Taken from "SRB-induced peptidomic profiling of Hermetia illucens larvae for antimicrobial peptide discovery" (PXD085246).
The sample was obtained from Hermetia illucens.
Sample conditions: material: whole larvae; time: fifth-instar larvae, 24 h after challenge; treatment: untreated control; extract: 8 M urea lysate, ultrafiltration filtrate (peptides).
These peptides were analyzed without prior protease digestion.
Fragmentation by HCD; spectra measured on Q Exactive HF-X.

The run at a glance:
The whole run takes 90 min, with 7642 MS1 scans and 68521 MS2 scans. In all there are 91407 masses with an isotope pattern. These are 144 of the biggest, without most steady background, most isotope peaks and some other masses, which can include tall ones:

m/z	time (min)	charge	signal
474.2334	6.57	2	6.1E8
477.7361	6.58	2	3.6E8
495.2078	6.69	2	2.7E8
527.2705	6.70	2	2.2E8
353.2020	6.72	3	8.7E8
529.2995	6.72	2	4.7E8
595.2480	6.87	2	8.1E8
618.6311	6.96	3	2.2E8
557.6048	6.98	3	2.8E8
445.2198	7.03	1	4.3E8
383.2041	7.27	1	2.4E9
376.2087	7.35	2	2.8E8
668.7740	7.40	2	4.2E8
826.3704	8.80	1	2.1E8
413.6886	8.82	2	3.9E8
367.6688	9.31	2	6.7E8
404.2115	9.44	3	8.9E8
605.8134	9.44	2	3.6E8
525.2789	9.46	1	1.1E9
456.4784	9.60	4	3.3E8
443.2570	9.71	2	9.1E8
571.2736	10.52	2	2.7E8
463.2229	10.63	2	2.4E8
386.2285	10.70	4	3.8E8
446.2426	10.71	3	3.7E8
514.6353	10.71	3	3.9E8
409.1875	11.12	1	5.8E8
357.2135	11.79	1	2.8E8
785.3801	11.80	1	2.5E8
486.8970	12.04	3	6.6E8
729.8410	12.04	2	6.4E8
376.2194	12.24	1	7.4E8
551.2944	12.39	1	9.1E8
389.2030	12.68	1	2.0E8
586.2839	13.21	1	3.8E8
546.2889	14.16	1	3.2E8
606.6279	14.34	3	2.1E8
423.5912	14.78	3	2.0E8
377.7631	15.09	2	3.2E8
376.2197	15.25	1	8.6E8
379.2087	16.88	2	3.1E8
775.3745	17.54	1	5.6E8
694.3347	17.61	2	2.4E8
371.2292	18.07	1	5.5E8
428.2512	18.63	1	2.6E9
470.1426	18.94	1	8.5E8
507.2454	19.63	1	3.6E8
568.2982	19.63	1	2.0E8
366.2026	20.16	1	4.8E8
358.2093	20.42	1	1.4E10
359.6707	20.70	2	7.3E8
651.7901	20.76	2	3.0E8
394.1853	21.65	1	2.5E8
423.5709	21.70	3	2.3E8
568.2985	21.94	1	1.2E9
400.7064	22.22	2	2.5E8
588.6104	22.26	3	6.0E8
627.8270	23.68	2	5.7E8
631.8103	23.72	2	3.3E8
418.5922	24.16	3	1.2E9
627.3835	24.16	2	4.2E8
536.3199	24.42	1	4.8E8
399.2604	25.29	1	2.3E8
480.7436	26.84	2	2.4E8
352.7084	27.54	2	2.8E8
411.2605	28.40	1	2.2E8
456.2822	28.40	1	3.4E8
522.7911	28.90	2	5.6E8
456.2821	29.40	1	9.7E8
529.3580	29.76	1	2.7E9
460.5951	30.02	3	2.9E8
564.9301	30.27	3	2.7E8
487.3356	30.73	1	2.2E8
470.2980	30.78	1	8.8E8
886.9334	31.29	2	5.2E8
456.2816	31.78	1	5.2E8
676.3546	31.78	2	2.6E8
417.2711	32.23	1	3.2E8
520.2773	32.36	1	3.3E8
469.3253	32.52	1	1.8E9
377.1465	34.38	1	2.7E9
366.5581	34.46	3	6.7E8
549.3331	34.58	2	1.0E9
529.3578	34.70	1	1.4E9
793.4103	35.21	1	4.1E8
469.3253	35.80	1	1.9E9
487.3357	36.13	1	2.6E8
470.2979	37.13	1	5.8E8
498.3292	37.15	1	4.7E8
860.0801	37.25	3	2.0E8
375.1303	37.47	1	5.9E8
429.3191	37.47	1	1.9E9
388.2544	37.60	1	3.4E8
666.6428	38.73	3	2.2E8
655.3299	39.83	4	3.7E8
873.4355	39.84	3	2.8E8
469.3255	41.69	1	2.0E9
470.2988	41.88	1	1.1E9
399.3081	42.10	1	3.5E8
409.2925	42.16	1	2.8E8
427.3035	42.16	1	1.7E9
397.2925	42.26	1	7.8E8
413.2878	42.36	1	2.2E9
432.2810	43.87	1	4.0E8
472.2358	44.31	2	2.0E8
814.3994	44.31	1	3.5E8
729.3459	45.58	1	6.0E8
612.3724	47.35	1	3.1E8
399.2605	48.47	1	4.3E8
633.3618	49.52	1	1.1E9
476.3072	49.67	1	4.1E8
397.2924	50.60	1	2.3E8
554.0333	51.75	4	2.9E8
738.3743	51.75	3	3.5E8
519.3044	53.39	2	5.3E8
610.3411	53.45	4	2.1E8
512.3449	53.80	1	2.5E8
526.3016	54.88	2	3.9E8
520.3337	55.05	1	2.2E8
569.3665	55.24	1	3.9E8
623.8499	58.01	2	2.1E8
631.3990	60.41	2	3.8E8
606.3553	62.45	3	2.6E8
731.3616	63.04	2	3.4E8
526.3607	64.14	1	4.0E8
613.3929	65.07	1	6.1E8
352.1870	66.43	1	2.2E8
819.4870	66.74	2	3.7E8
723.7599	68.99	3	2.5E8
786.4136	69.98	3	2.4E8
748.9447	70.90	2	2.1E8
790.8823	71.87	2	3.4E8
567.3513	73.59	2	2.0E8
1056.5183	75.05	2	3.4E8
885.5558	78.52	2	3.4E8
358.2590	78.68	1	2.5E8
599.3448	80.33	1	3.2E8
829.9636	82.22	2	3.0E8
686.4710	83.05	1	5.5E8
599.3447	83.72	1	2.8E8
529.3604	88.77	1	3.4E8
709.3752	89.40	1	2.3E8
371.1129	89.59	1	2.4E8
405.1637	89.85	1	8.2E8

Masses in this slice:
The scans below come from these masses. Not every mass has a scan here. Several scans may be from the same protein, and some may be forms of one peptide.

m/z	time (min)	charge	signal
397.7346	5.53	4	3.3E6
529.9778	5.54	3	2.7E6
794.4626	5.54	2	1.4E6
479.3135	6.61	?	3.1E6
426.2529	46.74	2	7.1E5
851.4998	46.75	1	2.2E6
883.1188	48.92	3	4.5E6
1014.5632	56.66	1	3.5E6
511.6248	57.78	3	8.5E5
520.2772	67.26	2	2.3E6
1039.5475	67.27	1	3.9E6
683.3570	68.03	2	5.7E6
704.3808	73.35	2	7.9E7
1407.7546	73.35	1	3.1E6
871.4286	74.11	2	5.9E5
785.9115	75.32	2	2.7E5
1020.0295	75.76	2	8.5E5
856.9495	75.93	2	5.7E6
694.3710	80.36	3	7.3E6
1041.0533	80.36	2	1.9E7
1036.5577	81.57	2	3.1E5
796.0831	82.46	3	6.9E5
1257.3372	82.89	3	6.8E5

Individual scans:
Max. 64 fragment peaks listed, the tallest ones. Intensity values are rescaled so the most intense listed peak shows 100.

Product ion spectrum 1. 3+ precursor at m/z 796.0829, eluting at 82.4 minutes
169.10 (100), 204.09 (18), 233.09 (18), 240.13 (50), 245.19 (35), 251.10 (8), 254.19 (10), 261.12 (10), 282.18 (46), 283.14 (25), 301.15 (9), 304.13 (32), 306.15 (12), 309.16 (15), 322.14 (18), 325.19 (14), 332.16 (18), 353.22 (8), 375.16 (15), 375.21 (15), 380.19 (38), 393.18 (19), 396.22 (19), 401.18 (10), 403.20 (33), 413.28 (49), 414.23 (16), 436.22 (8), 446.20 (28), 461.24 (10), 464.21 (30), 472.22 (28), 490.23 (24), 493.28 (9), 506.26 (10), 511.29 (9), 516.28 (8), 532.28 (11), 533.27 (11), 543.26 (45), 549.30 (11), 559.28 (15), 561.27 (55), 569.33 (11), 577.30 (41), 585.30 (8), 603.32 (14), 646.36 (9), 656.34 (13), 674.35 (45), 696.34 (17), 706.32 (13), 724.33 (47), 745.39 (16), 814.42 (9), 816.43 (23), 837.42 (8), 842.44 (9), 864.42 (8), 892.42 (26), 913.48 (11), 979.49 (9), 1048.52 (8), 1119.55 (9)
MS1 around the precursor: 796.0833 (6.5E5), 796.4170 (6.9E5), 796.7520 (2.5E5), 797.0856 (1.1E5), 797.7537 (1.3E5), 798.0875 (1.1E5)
Assignments:
245.19  y2 +IL
413.28  y4 +PA
306.15  b3 +AAY
393.18  b4 +S
464.21  b5 +A
577.30  b6 +L
674.35  b7 +P
745.39  b8 +A
816.43  b9 +A
979.49  b10 +Y
375.16  b4-H2O
446.20  b5-H2O
559.28  b6-H2O
656.34  b7-H2O
1048.52  b11-H2O
1119.55  b12-H2O
436.22  a5
549.30  a6
646.36  a7
240.13  internal-PAA
282.18  internal-ALP
304.13  internal-AYS-H2O
322.14  internal-AYS
332.16  internal-AYP
353.22  internal-ALPA
403.20  internal-PAAY
490.23  internal-PAAYS
561.27  internal-PAAYSA
Peptide: AAYSALPAAYSALPAAYSAYPAIL
P(correct): 90%
Protein: Uncharacterized protein (HERILL_LOCUS5717, A0A7R8YRC1)

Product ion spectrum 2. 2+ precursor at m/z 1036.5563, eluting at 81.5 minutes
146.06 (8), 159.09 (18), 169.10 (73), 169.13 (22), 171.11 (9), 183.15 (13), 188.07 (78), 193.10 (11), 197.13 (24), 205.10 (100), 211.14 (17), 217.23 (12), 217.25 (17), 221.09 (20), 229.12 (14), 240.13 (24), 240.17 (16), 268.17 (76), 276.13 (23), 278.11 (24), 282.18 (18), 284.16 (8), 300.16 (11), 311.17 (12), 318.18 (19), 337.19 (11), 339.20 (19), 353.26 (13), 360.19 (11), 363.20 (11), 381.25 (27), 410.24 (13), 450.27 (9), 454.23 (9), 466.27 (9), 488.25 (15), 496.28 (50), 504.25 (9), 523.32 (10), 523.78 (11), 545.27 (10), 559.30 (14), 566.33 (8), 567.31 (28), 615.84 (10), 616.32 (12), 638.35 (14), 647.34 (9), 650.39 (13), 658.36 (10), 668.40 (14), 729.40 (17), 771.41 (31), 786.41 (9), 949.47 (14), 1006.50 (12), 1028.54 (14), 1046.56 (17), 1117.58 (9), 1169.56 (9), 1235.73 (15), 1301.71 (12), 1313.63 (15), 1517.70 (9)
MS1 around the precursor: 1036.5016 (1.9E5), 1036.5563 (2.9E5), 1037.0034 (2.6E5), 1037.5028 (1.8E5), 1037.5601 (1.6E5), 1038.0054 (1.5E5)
Assignments:
205.10  y1 +W
276.13  y2 +A
504.25  y4 +ID
771.41  y7 +PAV
282.18  b3 +IAP
381.25  b4 +V
668.40  b7 +STV
1046.56  b10 +YNT
1301.71  b13 +IAA
450.27  b5-H2O
650.39  b7-H2O
1028.54  b10-H2O
240.13  internal-AAP
268.17  internal-APV
284.16  internal-PVS
300.16  internal-IDA
311.17  internal-AAPA
339.20  internal-APAV
496.28  internal-PAVID
567.31  internal-PAVIDA
647.34  internal-PVSTVY
159.09  Imm-W
Peptide: IAPVSTVYNTIAAPAVIDAW
P(correct): 90%
Protein: Uncharacterized protein (HERILL_LOCUS3989, A0A7R8YPP3)

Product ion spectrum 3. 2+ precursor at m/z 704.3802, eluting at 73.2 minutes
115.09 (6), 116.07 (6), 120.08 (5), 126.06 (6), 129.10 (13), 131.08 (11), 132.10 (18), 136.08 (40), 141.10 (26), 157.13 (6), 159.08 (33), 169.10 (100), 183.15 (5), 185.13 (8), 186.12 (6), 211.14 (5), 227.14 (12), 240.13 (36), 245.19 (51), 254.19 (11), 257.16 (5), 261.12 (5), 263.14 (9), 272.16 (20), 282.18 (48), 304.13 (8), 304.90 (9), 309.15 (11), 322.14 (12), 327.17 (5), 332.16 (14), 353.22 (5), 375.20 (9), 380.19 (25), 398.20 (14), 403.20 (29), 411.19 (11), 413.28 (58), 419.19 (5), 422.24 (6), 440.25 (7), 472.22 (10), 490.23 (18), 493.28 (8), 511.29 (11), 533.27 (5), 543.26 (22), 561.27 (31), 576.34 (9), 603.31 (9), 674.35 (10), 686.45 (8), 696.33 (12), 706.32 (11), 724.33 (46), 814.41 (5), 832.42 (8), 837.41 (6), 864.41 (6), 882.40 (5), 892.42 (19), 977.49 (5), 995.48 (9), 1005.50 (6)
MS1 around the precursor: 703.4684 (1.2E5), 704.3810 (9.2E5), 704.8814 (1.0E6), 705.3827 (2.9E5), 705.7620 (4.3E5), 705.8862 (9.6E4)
Assignments:
132.10  y1 +L
245.19  y2 +I
413.28  y4 +PA
576.34  y5 +Y
159.08  b2 +SA
272.16  b3 +L
440.25  b5 +PA
511.29  b6 +A
674.35  b7 +Y
832.42  b9 +SA
995.48  b10 +Y
422.24  b5-H2O
493.28  b6-H2O
814.41  b9-H2O
131.08  a2
240.13  internal-PAA
282.18  internal-ALP
304.13  internal-AYS-H2O
322.14  internal-AYS
332.16  internal-AYP
353.22  internal-ALPA
403.20  internal-PAAY
419.19  internal-SAYP
490.23  internal-PAAYS
561.27  internal-PAAYSA
136.08  Imm-Y
Peptide: SALPAAYSAYPAIL
P(correct): 99%
Protein: Uncharacterized protein (HERILL_LOCUS5717, A0A7R8YRC1)

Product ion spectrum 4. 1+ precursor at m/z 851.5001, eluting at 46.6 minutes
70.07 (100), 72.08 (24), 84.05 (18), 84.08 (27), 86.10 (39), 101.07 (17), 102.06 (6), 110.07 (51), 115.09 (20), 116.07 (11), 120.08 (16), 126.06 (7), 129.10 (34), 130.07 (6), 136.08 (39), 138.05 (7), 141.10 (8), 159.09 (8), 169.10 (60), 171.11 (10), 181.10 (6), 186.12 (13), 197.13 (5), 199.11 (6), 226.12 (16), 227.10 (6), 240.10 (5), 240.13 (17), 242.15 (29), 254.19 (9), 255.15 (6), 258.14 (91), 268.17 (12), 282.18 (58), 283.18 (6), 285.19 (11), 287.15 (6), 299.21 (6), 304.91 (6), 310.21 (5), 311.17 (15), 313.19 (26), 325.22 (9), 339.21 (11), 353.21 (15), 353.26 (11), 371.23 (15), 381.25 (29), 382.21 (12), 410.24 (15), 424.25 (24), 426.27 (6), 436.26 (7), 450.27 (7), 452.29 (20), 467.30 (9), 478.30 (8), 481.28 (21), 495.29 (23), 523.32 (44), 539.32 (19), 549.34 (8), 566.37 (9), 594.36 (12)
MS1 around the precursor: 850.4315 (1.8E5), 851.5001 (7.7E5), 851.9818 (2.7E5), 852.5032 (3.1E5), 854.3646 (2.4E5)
Assignments:
258.14  y3 +PAA
371.23  y4 +L
539.32  y6 +PA
171.11  b2 +VA
242.15  b3 +A
313.19  b4 +A
410.24  b5 +P
481.28  b6 +A
594.36  b7 +L
240.13  y3-H2O
285.19  a4
566.37  a7
282.18  internal-PAL
311.17  internal-AAAP
450.27  internal-PALPA
70.07  Imm-P
72.08  Imm-V
86.10  Imm-L/I
Peptide: VAAAPALPAA
P(correct): 95%
Protein: Uncharacterized protein (HERILL_LOCUS5717, A0A7R8YRC1)

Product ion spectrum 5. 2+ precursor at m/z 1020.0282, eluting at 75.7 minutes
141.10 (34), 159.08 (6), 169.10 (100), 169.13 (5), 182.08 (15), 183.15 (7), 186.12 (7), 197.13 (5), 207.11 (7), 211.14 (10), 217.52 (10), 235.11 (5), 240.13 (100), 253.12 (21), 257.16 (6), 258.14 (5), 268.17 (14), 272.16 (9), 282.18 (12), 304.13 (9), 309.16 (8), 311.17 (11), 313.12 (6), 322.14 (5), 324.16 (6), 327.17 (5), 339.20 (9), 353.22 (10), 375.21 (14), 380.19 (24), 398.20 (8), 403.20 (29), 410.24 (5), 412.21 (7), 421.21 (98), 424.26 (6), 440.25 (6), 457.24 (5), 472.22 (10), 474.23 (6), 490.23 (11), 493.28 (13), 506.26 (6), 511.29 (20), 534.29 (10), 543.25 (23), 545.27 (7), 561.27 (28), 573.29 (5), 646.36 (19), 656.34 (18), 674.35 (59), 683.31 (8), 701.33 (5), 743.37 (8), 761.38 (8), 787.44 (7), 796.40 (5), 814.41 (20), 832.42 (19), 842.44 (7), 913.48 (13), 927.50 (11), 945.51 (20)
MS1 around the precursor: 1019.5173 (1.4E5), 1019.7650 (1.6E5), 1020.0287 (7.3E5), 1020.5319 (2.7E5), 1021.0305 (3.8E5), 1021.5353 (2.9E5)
Assignments:
182.08  y1 +Y
253.12  y2 +A
324.16  y3 +A
421.21  y4 +P
534.29  y5 +L
159.08  b2 +SA
272.16  b3 +L
440.25  b5 +PA
511.29  b6 +A
674.35  b7 +Y
761.38  b8 +S
832.42  b9 +A
945.51  b10 +L
235.11  y2-H2O
403.20  y4-H2O
493.28  b6-H2O
656.34  b7-H2O
743.37  b8-H2O
814.41  b9-H2O
927.50  b10-H2O
646.36  a7
240.13  internal-PAA
282.18  internal-ALP
304.13  internal-AYS-H2O
322.14  internal-AYS
353.22  internal-ALPA
490.23  internal-PAAYS
561.27  internal-PAAYSA
Peptide: SALPAAYSALPAAYSALPAAY
P(correct): 99%
Protein: Uncharacterized protein (HERILL_LOCUS5717, A0A7R8YRC1)

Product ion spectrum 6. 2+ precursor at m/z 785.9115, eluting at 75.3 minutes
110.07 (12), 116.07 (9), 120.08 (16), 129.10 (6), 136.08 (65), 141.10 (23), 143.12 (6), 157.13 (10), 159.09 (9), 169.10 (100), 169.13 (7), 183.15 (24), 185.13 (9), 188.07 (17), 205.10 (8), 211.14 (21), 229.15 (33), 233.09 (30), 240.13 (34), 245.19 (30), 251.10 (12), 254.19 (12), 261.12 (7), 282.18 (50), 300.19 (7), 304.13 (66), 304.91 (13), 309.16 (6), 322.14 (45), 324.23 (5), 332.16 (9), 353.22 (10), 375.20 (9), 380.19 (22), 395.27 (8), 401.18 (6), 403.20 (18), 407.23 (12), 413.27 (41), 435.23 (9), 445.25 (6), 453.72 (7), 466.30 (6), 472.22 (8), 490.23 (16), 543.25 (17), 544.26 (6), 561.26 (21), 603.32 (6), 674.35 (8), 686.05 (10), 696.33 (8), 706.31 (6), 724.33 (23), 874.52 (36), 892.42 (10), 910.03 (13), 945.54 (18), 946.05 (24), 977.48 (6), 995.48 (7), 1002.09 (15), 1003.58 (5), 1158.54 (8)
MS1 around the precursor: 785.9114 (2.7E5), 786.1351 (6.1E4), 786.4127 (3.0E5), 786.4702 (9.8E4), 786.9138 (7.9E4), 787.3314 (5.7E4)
Relative to scan 3, this peptide measures about 163.06 Da heavier. Shared peaks include scan 3's y2 and y4. Moved by the same mass: that scan's b2 to 322.14 (b3 here), b3 to 435.23 (b4 here), b5 to 603.32 (b6 here), b6 to 674.35 (b7 here), b9 to 995.48 (b10 here).
Assignments:
245.19  y2 +IL
413.27  y4 +PA
251.10  b2 +YS
322.14  b3 +A
435.23  b4 +L
603.32  b6 +PA
674.35  b7 +A
995.48  b10 +YSA
1158.54  b11 +Y
395.27  y4-H2O
233.09  b2-H2O
304.13  b3-H2O
977.48  b10-H2O
407.23  a4
240.13  internal-PAA
282.18  internal-ALP
332.16  internal-AYP
353.22  internal-ALPA
403.20  internal-PAAY
490.23  internal-PAAYS
561.26  internal-PAAYSA
136.08  Imm-Y
Peptide: YSALPAAYSAYPAIL
P(correct): 99%
Protein: Uncharacterized protein (HERILL_LOCUS5717, A0A7R8YRC1)

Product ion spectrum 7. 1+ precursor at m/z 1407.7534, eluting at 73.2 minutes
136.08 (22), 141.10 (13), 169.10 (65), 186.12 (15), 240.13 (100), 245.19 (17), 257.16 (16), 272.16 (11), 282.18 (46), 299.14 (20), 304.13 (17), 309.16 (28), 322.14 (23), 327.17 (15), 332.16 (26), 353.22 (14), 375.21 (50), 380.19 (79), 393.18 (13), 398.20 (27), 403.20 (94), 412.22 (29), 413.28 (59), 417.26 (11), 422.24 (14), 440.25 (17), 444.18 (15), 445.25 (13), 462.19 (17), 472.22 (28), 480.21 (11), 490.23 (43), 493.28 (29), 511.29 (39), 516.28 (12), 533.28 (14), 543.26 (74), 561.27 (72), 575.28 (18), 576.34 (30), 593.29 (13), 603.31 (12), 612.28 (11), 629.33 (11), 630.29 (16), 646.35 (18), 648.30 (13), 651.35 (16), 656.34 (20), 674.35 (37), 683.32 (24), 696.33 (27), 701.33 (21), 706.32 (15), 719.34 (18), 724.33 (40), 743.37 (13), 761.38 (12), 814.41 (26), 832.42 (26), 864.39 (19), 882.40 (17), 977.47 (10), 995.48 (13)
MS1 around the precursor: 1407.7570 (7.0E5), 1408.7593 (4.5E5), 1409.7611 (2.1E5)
The same neutral mass as scan 3, at another charge and at about the same time. Shared peaks include scan 3's b5, b6, b7, b9, b10, y2, y4 and y5.
Assignments:
245.19  y2 +IL
413.28  y4 +PA
576.34  y5 +Y
272.16  b3 +SAL
440.25  b5 +PA
511.29  b6 +A
674.35  b7 +Y
761.38  b8 +S
832.42  b9 +A
995.48  b10 +Y
656.34  b7-H2O
743.37  b8-H2O
814.41  b9-H2O
977.47  b10-H2O
646.35  a7
240.13  internal-PAA
282.18  internal-ALP
304.13  internal-AYS-H2O
322.14  internal-AYS
332.16  internal-AYP
353.22  internal-ALPA
393.18  internal-AAYS
403.20  internal-PAAY
490.23  internal-PAAYS
561.27  internal-PAAYSA
136.08  Imm-Y
Peptide: SALPAAYSAYPAIL
P(correct): 99%
Protein: Uncharacterized protein (HERILL_LOCUS5717, A0A7R8YRC1)

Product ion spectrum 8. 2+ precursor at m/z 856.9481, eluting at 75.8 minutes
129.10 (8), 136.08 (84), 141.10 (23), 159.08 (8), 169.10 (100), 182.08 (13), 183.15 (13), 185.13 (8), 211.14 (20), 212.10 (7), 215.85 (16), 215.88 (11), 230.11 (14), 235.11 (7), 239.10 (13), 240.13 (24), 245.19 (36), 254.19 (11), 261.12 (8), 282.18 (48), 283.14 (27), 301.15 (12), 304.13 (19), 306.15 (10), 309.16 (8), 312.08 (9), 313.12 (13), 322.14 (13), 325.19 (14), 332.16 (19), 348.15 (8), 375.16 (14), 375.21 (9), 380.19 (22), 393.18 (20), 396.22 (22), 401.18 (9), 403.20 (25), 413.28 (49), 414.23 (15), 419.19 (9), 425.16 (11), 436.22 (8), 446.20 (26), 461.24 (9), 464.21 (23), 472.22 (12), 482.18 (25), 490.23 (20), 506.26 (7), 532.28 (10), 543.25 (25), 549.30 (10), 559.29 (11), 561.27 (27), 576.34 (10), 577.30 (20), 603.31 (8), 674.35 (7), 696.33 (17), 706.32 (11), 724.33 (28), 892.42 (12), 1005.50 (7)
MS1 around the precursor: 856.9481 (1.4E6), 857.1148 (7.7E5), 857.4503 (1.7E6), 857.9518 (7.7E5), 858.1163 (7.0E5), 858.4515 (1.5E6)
Against scan 6, this peptide measures about 142.07 Da heavier. The peaks in common include that scan's y2 and y4. Moved by the same mass: that scan's b2 to 393.18 (b4 here), b3 to 464.21 (b5 here), b4 to 577.30 (b6 here).
Assignments:
245.19  y2 +IL
413.28  y4 +PA
576.34  y5 +Y
306.15  b3 +AAY
393.18  b4 +S
464.21  b5 +A
577.30  b6 +L
674.35  b7 +P
446.20  b5-H2O
559.29  b6-H2O
436.22  a5
549.30  a6
240.13  internal-PAA
282.18  internal-ALP
304.13  internal-AYS-H2O
322.14  internal-AYS
332.16  internal-AYP
403.20  internal-PAAY
419.19  internal-SAYP
490.23  internal-PAAYS
561.27  internal-PAAYSA
136.08  Imm-Y
Peptide: AAYSALPAAYSAYPAIL
P(correct): 99%
Protein: Uncharacterized protein (HERILL_LOCUS5717, A0A7R8YRC1)

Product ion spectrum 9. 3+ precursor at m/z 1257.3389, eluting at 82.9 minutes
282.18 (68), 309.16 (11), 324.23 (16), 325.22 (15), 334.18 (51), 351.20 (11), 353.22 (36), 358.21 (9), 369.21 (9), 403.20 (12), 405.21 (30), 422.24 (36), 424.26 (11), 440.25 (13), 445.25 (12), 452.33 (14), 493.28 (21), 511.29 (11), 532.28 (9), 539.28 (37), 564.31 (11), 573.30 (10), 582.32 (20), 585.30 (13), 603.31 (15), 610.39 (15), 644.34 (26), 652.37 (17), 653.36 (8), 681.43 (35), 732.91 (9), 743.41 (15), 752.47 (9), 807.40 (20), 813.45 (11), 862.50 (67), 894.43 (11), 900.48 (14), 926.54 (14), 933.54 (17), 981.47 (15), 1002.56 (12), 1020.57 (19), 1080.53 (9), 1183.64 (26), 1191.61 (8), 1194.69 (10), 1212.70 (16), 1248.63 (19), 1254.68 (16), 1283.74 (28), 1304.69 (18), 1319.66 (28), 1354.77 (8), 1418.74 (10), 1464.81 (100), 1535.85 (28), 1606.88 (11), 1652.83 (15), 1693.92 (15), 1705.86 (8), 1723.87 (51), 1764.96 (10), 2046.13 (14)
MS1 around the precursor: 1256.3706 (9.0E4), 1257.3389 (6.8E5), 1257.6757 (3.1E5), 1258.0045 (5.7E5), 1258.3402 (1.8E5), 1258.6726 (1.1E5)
Assignments: nothing assigned
Peptide: not identified

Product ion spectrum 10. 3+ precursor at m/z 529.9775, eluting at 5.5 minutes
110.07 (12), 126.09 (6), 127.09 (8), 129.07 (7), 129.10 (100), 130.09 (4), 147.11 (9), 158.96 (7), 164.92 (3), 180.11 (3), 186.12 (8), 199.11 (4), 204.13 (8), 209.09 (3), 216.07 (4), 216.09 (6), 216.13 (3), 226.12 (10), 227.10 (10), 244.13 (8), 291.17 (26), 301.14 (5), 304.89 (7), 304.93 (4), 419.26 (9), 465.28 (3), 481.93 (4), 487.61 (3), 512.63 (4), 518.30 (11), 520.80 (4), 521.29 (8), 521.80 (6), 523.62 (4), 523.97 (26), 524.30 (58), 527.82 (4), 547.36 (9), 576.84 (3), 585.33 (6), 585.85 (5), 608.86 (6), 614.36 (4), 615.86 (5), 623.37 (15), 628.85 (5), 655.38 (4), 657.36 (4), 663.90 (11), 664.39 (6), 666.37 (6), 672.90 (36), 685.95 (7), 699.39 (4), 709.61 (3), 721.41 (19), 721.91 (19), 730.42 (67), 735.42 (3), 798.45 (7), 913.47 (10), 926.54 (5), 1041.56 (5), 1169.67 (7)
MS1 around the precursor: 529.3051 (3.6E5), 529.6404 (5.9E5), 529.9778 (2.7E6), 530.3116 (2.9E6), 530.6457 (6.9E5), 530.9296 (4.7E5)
Assignments:
147.11  y1 +K
204.13  y2 +G
291.17  y3 +S
419.26  y4 +K
547.36  y5 +K
623.37  y11²⁺
672.90  y12²⁺ +V
730.42  y13²⁺ +D
244.13  b2 +KD
926.54  b8
1041.56  b9 +D
521.29  b9²⁺
1169.67  b10 +K
585.33  b10²⁺
721.41  b13²⁺ +KSG
129.10  y1-H2O
130.09  y1-NH3
186.12  y2-H2O
521.80  y9-H2O²⁺
585.85  y10-H2O²⁺
614.36  y11-H2O²⁺
663.90  y12-H2O²⁺
664.39  y12-NH3²⁺
721.91  y13-NH3²⁺
226.12  b2-H2O
227.10  b2-NH3
216.13  a2
523.97  parent-H2O³⁺
524.30  parent-NH3³⁺
Peptide: KDVGKRIEDKKSGK
P(correct): 99%
Protein: Uncharacterized protein (HERILL_LOCUS9366, A0A7R8UTZ1)

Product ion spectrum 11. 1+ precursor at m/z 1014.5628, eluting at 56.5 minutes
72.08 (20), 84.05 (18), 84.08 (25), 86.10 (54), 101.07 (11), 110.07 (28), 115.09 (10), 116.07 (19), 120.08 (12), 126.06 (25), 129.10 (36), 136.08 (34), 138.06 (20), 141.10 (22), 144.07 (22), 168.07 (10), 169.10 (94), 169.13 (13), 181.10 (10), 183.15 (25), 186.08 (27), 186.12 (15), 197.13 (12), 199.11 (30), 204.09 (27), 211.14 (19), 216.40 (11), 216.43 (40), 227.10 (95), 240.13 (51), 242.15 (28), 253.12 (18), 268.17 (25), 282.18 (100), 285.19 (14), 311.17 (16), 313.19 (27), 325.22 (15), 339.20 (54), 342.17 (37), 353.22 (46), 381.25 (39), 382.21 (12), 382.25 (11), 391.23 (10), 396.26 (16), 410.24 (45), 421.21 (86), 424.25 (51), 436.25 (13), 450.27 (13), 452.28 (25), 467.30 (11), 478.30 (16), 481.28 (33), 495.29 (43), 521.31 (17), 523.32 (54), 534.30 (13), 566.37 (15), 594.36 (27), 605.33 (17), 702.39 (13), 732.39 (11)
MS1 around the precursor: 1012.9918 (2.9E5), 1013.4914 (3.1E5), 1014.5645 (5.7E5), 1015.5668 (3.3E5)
Against scan 4, the neutral mass is about 163.06 Da heavier. Shared peaks include that scan's b3, b4, b5, b6 and b7. Moved by the same mass: scan 4's y3 to 421.21 (y4 here), y4 to 534.30 (y5 here), y6 to 702.39 (y7 here).
Assignments:
253.12  y2 +AY
421.21  y4 +PA
534.30  y5 +L
605.33  y6 +A
702.39  y7 +P
242.15  b3 +VAA
313.19  b4 +A
410.24  b5 +P
481.28  b6 +A
594.36  b7 +L
285.19  a4
382.25  a5
566.37  a7
240.13  internal-AAP
282.18  internal-PAL
311.17  internal-AAAP
353.22  internal-APAL
450.27  internal-PALPA
521.31  internal-PALPAA
72.08  Imm-V
86.10  Imm-L/I
136.08  Imm-Y
Peptide: VAAAPALPAAY
P(correct): 98%
Protein: Uncharacterized protein (HERILL_LOCUS5717, A0A7R8YRC1)

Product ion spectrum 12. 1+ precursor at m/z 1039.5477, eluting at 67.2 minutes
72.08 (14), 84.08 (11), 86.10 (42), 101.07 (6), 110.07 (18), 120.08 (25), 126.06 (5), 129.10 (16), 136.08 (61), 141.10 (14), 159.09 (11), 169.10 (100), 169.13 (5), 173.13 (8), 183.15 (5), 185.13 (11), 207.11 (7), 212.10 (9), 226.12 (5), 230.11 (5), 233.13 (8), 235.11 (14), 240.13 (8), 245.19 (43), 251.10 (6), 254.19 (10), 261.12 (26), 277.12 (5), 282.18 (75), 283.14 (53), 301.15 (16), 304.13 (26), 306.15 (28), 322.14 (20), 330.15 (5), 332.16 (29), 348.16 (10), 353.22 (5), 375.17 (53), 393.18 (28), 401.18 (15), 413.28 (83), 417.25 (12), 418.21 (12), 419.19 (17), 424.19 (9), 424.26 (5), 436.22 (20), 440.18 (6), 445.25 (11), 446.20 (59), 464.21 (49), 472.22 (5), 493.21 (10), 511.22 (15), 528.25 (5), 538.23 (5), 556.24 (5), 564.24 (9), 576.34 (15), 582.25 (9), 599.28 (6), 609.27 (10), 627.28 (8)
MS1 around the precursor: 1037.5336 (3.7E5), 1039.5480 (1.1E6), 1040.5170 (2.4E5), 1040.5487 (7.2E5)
Relative to scan 3, the neutral mass is about 368.21 Da lighter. Recurring here: that scan's y2, y4 and y5. Moved by the same mass: scan 3's b7 to 306.15 (b3 here), b9 to 464.21 (b5 here), b10 to 627.28 (b6 here).
Assignments:
245.19  y2 +IL
413.28  y4 +PA
576.34  y5 +Y
306.15  b3 +AAY
393.18  b4 +S
464.21  b5 +A
627.28  b6 +Y
446.20  b5-H2O
609.27  b6-H2O
436.22  a5
599.28  a6
282.18  internal-PAI
304.13  internal-AYS-H2O
322.14  internal-AYS
332.16  internal-AYP
419.19  internal-SAYP
445.25  internal-YPAI
86.10  Imm-L/I
136.08  Imm-Y
Peptide: AAYSAYPAIL
P(correct): 99%
Protein: Uncharacterized protein (HERILL_LOCUS5717, A0A7R8YRC1)

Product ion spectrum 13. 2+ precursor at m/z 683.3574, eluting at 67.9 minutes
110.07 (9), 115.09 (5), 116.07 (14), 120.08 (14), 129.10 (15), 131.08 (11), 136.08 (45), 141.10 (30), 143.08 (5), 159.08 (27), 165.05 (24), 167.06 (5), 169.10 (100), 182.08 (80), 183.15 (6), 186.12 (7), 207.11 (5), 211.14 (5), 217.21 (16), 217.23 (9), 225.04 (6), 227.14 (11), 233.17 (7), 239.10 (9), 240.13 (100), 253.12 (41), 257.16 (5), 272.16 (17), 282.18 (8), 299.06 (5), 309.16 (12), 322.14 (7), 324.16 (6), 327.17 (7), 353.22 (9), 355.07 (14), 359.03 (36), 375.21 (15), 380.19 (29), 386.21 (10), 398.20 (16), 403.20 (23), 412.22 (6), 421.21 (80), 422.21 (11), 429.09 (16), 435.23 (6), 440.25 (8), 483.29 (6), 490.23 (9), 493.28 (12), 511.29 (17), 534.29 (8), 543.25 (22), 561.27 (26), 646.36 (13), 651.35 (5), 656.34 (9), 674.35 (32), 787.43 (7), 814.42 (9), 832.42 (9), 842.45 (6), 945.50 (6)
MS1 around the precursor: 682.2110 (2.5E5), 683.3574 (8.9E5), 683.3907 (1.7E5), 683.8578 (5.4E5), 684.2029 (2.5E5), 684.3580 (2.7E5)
Compared with scan 5, this peptide measures about 673.34 Da lighter. Shared peaks include scan 5's b7, b9, b10, y1, y2, y3, y4 and y5.
Assignments:
182.08  y1 +Y
253.12  y2 +A
324.16  y3 +A
421.21  y4 +P
534.29  y5 +L
159.08  b2 +SA
272.16  b3 +L
440.25  b5 +PA
511.29  b6 +A
674.35  b7 +Y
832.42  b9 +SA
945.50  b10 +L
403.20  y4-H2O
493.28  b6-H2O
656.34  b7-H2O
814.42  b9-H2O
131.08  a2
483.29  a6
646.36  a7
240.13  internal-PAA
282.18  internal-ALP
322.14  internal-AYS
353.22  internal-ALPA
435.23  internal-YSAL
490.23  internal-PAAYS
561.27  internal-PAAYSA
136.08  Imm-Y
Peptide: SALPAAYSALPAAY
P(correct): 99%
Protein: Uncharacterized protein (HERILL_LOCUS5717, A0A7R8YRC1)

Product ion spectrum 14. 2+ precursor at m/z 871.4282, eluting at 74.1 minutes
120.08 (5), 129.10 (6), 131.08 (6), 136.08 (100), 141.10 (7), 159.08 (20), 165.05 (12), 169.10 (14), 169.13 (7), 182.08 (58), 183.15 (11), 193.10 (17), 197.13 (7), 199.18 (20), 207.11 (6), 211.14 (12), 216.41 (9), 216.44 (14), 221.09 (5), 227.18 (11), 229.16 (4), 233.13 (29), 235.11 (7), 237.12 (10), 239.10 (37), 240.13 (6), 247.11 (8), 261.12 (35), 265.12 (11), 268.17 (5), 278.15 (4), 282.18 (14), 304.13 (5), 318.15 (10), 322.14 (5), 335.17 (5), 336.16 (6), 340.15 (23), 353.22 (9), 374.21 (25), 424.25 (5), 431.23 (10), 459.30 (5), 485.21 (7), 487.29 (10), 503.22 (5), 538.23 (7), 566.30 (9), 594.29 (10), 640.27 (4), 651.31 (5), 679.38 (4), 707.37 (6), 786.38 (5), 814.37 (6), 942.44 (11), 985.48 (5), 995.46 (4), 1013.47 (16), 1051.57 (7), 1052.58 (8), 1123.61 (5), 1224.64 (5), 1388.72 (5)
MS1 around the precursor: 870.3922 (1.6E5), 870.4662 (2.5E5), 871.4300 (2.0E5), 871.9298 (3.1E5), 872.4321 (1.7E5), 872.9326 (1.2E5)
Assignments:
182.08  y1 +Y
239.10  y2 +G
340.15  y3 +T
503.22  y4 +Y
227.18  b2 +IL
487.29  b4 +PY
221.09  y2-H2O
322.14  y3-H2O
485.21  y4-H2O
199.18  a2
459.30  a4
318.15  internal-AYT-H2O
336.16  internal-AYT
374.21  internal-LPY
431.23  internal-PYLG
594.29  internal-PYLGY
651.31  internal-PYLGYG
136.08  Imm-Y
Peptide: ILPYLGYGYGAAYTGY
P(correct): 90%
Protein: Uncharacterized protein (HERILL_LOCUS3989, A0A7R8YPP3)

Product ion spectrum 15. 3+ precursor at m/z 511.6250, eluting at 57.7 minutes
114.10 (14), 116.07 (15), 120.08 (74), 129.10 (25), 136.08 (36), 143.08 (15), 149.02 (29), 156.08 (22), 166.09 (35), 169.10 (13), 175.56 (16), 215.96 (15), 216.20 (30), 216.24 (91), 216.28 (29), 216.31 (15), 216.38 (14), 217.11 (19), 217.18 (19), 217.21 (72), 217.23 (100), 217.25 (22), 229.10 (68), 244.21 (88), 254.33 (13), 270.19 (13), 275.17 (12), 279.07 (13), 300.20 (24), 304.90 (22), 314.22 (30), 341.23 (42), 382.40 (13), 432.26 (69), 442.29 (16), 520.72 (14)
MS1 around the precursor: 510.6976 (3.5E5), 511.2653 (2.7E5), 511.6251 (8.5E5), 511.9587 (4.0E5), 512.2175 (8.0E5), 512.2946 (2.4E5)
Assignments: nothing assigned
Peptide: no confident match

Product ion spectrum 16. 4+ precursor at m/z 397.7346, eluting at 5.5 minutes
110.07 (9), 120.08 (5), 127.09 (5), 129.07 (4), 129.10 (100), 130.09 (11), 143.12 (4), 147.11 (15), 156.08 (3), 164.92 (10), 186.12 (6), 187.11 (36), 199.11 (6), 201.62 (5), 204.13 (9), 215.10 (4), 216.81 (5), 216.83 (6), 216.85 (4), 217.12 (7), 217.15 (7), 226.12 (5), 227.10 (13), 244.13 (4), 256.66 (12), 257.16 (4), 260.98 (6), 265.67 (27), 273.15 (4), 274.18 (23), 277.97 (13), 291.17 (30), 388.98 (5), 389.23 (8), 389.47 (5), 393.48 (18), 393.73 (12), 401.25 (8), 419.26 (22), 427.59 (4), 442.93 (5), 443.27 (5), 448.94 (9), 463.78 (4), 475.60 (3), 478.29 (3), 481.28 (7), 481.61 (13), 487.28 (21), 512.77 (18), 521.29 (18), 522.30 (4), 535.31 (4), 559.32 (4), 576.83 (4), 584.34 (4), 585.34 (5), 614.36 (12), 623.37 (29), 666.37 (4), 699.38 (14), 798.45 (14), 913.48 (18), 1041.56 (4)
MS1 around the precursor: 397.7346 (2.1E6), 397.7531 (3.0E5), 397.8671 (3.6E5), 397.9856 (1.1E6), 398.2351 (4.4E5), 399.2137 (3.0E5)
The same neutral mass as scan 10, at another charge and at about the same time. Recurring here: that scan's b9, b9²⁺, b10²⁺, y1, y2, y3, y4 and y11²⁺.
Assignments:
147.11  y1 +K
204.13  y2 +G
291.17  y3 +S
419.26  y4 +K
274.18  y5²⁺ +K
623.37  y11²⁺
448.94  y12³⁺ +V
487.28  y13³⁺ +D
244.13  b2 +KD
463.78  b8²⁺
1041.56  b9 +D
521.29  b9²⁺
585.34  b10²⁺ +K
481.28  b13³⁺ +KSG
129.10  y1-H2O
130.09  y1-NH3
186.12  y2-H2O
187.11  y2-NH3
273.15  y3-H2O
401.25  y4-H2O
201.62  y4-NH3²⁺
265.67  y5-NH3²⁺
614.36  y11-H2O²⁺
226.12  b2-H2O
227.10  b2-NH3
512.77  b9-NH3²⁺
576.83  b10-NH3²⁺
393.48  parent-NH3⁴⁺
215.10  internal-DV
393.73  parent-NH3⁴⁺ M+1
Peptide: KDVGKRIEDKKSGK
P(correct): 99%
Protein: Uncharacterized protein (HERILL_LOCUS9366, A0A7R8UTZ1)

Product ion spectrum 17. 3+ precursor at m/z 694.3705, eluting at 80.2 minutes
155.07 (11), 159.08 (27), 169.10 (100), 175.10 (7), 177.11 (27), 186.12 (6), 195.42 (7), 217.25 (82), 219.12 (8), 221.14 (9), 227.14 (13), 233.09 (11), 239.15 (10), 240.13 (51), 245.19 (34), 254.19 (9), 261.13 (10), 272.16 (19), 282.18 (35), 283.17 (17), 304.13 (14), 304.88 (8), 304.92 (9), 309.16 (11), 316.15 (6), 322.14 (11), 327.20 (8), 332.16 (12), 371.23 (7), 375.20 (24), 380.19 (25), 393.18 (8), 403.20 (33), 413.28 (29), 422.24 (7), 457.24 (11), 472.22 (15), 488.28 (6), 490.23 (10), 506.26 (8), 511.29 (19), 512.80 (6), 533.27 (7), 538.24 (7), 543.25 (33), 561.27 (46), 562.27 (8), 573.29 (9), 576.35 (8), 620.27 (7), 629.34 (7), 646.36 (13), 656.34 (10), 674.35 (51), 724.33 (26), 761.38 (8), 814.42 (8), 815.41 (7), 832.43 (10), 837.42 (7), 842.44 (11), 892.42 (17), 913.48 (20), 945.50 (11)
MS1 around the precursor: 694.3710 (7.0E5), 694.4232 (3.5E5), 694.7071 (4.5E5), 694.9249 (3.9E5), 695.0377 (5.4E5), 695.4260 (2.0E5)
Relative to scan 1, the neutral mass is about 305.14 Da lighter. Recurring here: that scan's y2 and y4. Moved by the same mass: that scan's b5 to 159.08 (b2 here), b6 to 272.16 (b3 here), b9 to 511.29 (b6 here), b10 to 674.35 (b7 here).
Assignments:
245.19  y2 +IL
413.28  y4 +PA
159.08  b2 +SA
272.16  b3 +L
511.29  b6 +PAA
674.35  b7 +Y
761.38  b8 +S
832.43  b9 +A
945.50  b10 +L
422.24  b5-H2O
656.34  b7-H2O
646.36  a7
240.13  internal-PAA
282.18  internal-ALP
322.14  internal-AYS
332.16  internal-AYP
393.18  internal-AAYS
403.20  internal-PAAY
561.27  internal-PAAYSA
Peptide: SALPAAYSALPAAYSAYPAIL
P(correct): 99%
Protein: Uncharacterized protein (HERILL_LOCUS5717, A0A7R8YRC1)

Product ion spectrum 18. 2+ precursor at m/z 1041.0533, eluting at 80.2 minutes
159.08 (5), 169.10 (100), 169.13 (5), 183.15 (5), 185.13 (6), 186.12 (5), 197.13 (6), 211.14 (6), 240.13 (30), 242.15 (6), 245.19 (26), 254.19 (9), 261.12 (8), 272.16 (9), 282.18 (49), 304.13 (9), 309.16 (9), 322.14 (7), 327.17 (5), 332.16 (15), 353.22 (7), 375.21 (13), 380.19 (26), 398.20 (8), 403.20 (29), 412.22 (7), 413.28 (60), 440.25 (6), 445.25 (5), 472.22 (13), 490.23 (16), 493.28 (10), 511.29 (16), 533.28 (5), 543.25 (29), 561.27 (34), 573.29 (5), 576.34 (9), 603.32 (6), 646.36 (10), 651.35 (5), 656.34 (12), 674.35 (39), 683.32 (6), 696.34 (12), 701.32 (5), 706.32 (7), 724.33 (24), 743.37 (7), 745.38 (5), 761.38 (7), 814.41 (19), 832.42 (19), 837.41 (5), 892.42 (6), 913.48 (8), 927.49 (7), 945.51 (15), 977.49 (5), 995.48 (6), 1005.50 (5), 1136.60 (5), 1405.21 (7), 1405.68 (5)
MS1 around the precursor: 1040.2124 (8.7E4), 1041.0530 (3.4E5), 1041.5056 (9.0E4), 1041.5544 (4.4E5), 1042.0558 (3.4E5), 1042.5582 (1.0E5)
Same neutral mass as scan 17, in a different charge state and at about the same time. The peaks in common include that scan's b3, b6, b7, b8, b9, b10, y2 and y4.
Assignments:
245.19  y2 +IL
413.28  y4 +PA
576.34  y5 +Y
1136.60  y11
159.08  b2 +SA
272.16  b3 +L
440.25  b5 +PA
511.29  b6 +A
674.35  b7 +Y
761.38  b8 +S
832.42  b9 +A
945.51  b10 +L
493.28  b6-H2O
656.34  b7-H2O
743.37  b8-H2O
814.41  b9-H2O
927.49  b10-H2O
646.36  a7
240.13  internal-PAA
282.18  internal-ALP
304.13  internal-AYS-H2O
322.14  internal-AYS
332.16  internal-AYP
353.22  internal-ALPA
403.20  internal-PAAY
490.23  internal-PAAYS
561.27  internal-PAAYSA
Peptide: SALPAAYSALPAAYSAYPAIL
P(correct): 99%
Protein: Uncharacterized protein (HERILL_LOCUS5717, A0A7R8YRC1)

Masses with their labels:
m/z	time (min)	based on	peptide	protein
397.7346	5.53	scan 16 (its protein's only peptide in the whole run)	KDVGKRIEDKKSGK	Uncharacterized protein (A0A7R8UTZ1) (rests on one peptide)
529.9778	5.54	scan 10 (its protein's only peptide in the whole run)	KDVGKRIEDKKSGK	Uncharacterized protein (A0A7R8UTZ1) (rests on one peptide)
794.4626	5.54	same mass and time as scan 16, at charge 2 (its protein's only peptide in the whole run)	KDVGKRIEDKKSGK	Uncharacterized protein (A0A7R8UTZ1) (rests on one peptide)
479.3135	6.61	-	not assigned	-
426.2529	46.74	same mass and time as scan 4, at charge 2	VAAAPALPAA	Uncharacterized protein (A0A7R8YRC1)
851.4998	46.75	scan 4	VAAAPALPAA	Uncharacterized protein (A0A7R8YRC1)
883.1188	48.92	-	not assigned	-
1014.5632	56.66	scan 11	VAAAPALPAAY	Uncharacterized protein (A0A7R8YRC1)
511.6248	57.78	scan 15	not assigned	-
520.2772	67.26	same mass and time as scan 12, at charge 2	AAYSAYPAIL	Uncharacterized protein (A0A7R8YRC1)
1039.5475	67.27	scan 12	AAYSAYPAIL	Uncharacterized protein (A0A7R8YRC1)
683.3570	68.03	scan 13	SALPAAYSALPAAY	Uncharacterized protein (A0A7R8YRC1)
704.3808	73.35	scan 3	SALPAAYSAYPAIL	Uncharacterized protein (A0A7R8YRC1)
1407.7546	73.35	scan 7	SALPAAYSAYPAIL	Uncharacterized protein (A0A7R8YRC1)
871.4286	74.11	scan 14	ILPYLGYGYGAAYTGY	Uncharacterized protein (A0A7R8YPP3)
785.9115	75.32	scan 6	YSALPAAYSAYPAIL	Uncharacterized protein (A0A7R8YRC1)
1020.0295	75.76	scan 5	SALPAAYSALPAAYSALPAAY	Uncharacterized protein (A0A7R8YRC1)
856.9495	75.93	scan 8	AAYSALPAAYSAYPAIL	Uncharacterized protein (A0A7R8YRC1)
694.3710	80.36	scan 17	SALPAAYSALPAAYSAYPAIL	Uncharacterized protein (A0A7R8YRC1)
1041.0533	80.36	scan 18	SALPAAYSALPAAYSAYPAIL	Uncharacterized protein (A0A7R8YRC1)
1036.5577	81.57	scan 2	IAPVSTVYNTIAAPAVIDAW	Uncharacterized protein (A0A7R8YPP3)
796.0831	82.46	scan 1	AAYSALPAAYSALPAAYSAYPAIL	Uncharacterized protein (A0A7R8YRC1)
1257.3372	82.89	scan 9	not assigned	-

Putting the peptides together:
- Scans 1, 3, 4, 5, 6, 7, 8, 11, 12, 13, 17 and 18: 10 peptides of Uncharacterized protein (HERILL_LOCUS5717, A0A7R8YRC1). These scans cover residues 51-89 of its 89 residues.
- Scans 2 and 14: 2 peptides of Uncharacterized protein (HERILL_LOCUS3989, A0A7R8YPP3). These scans cover residues 19-34 and 87-106 of its 110 residues.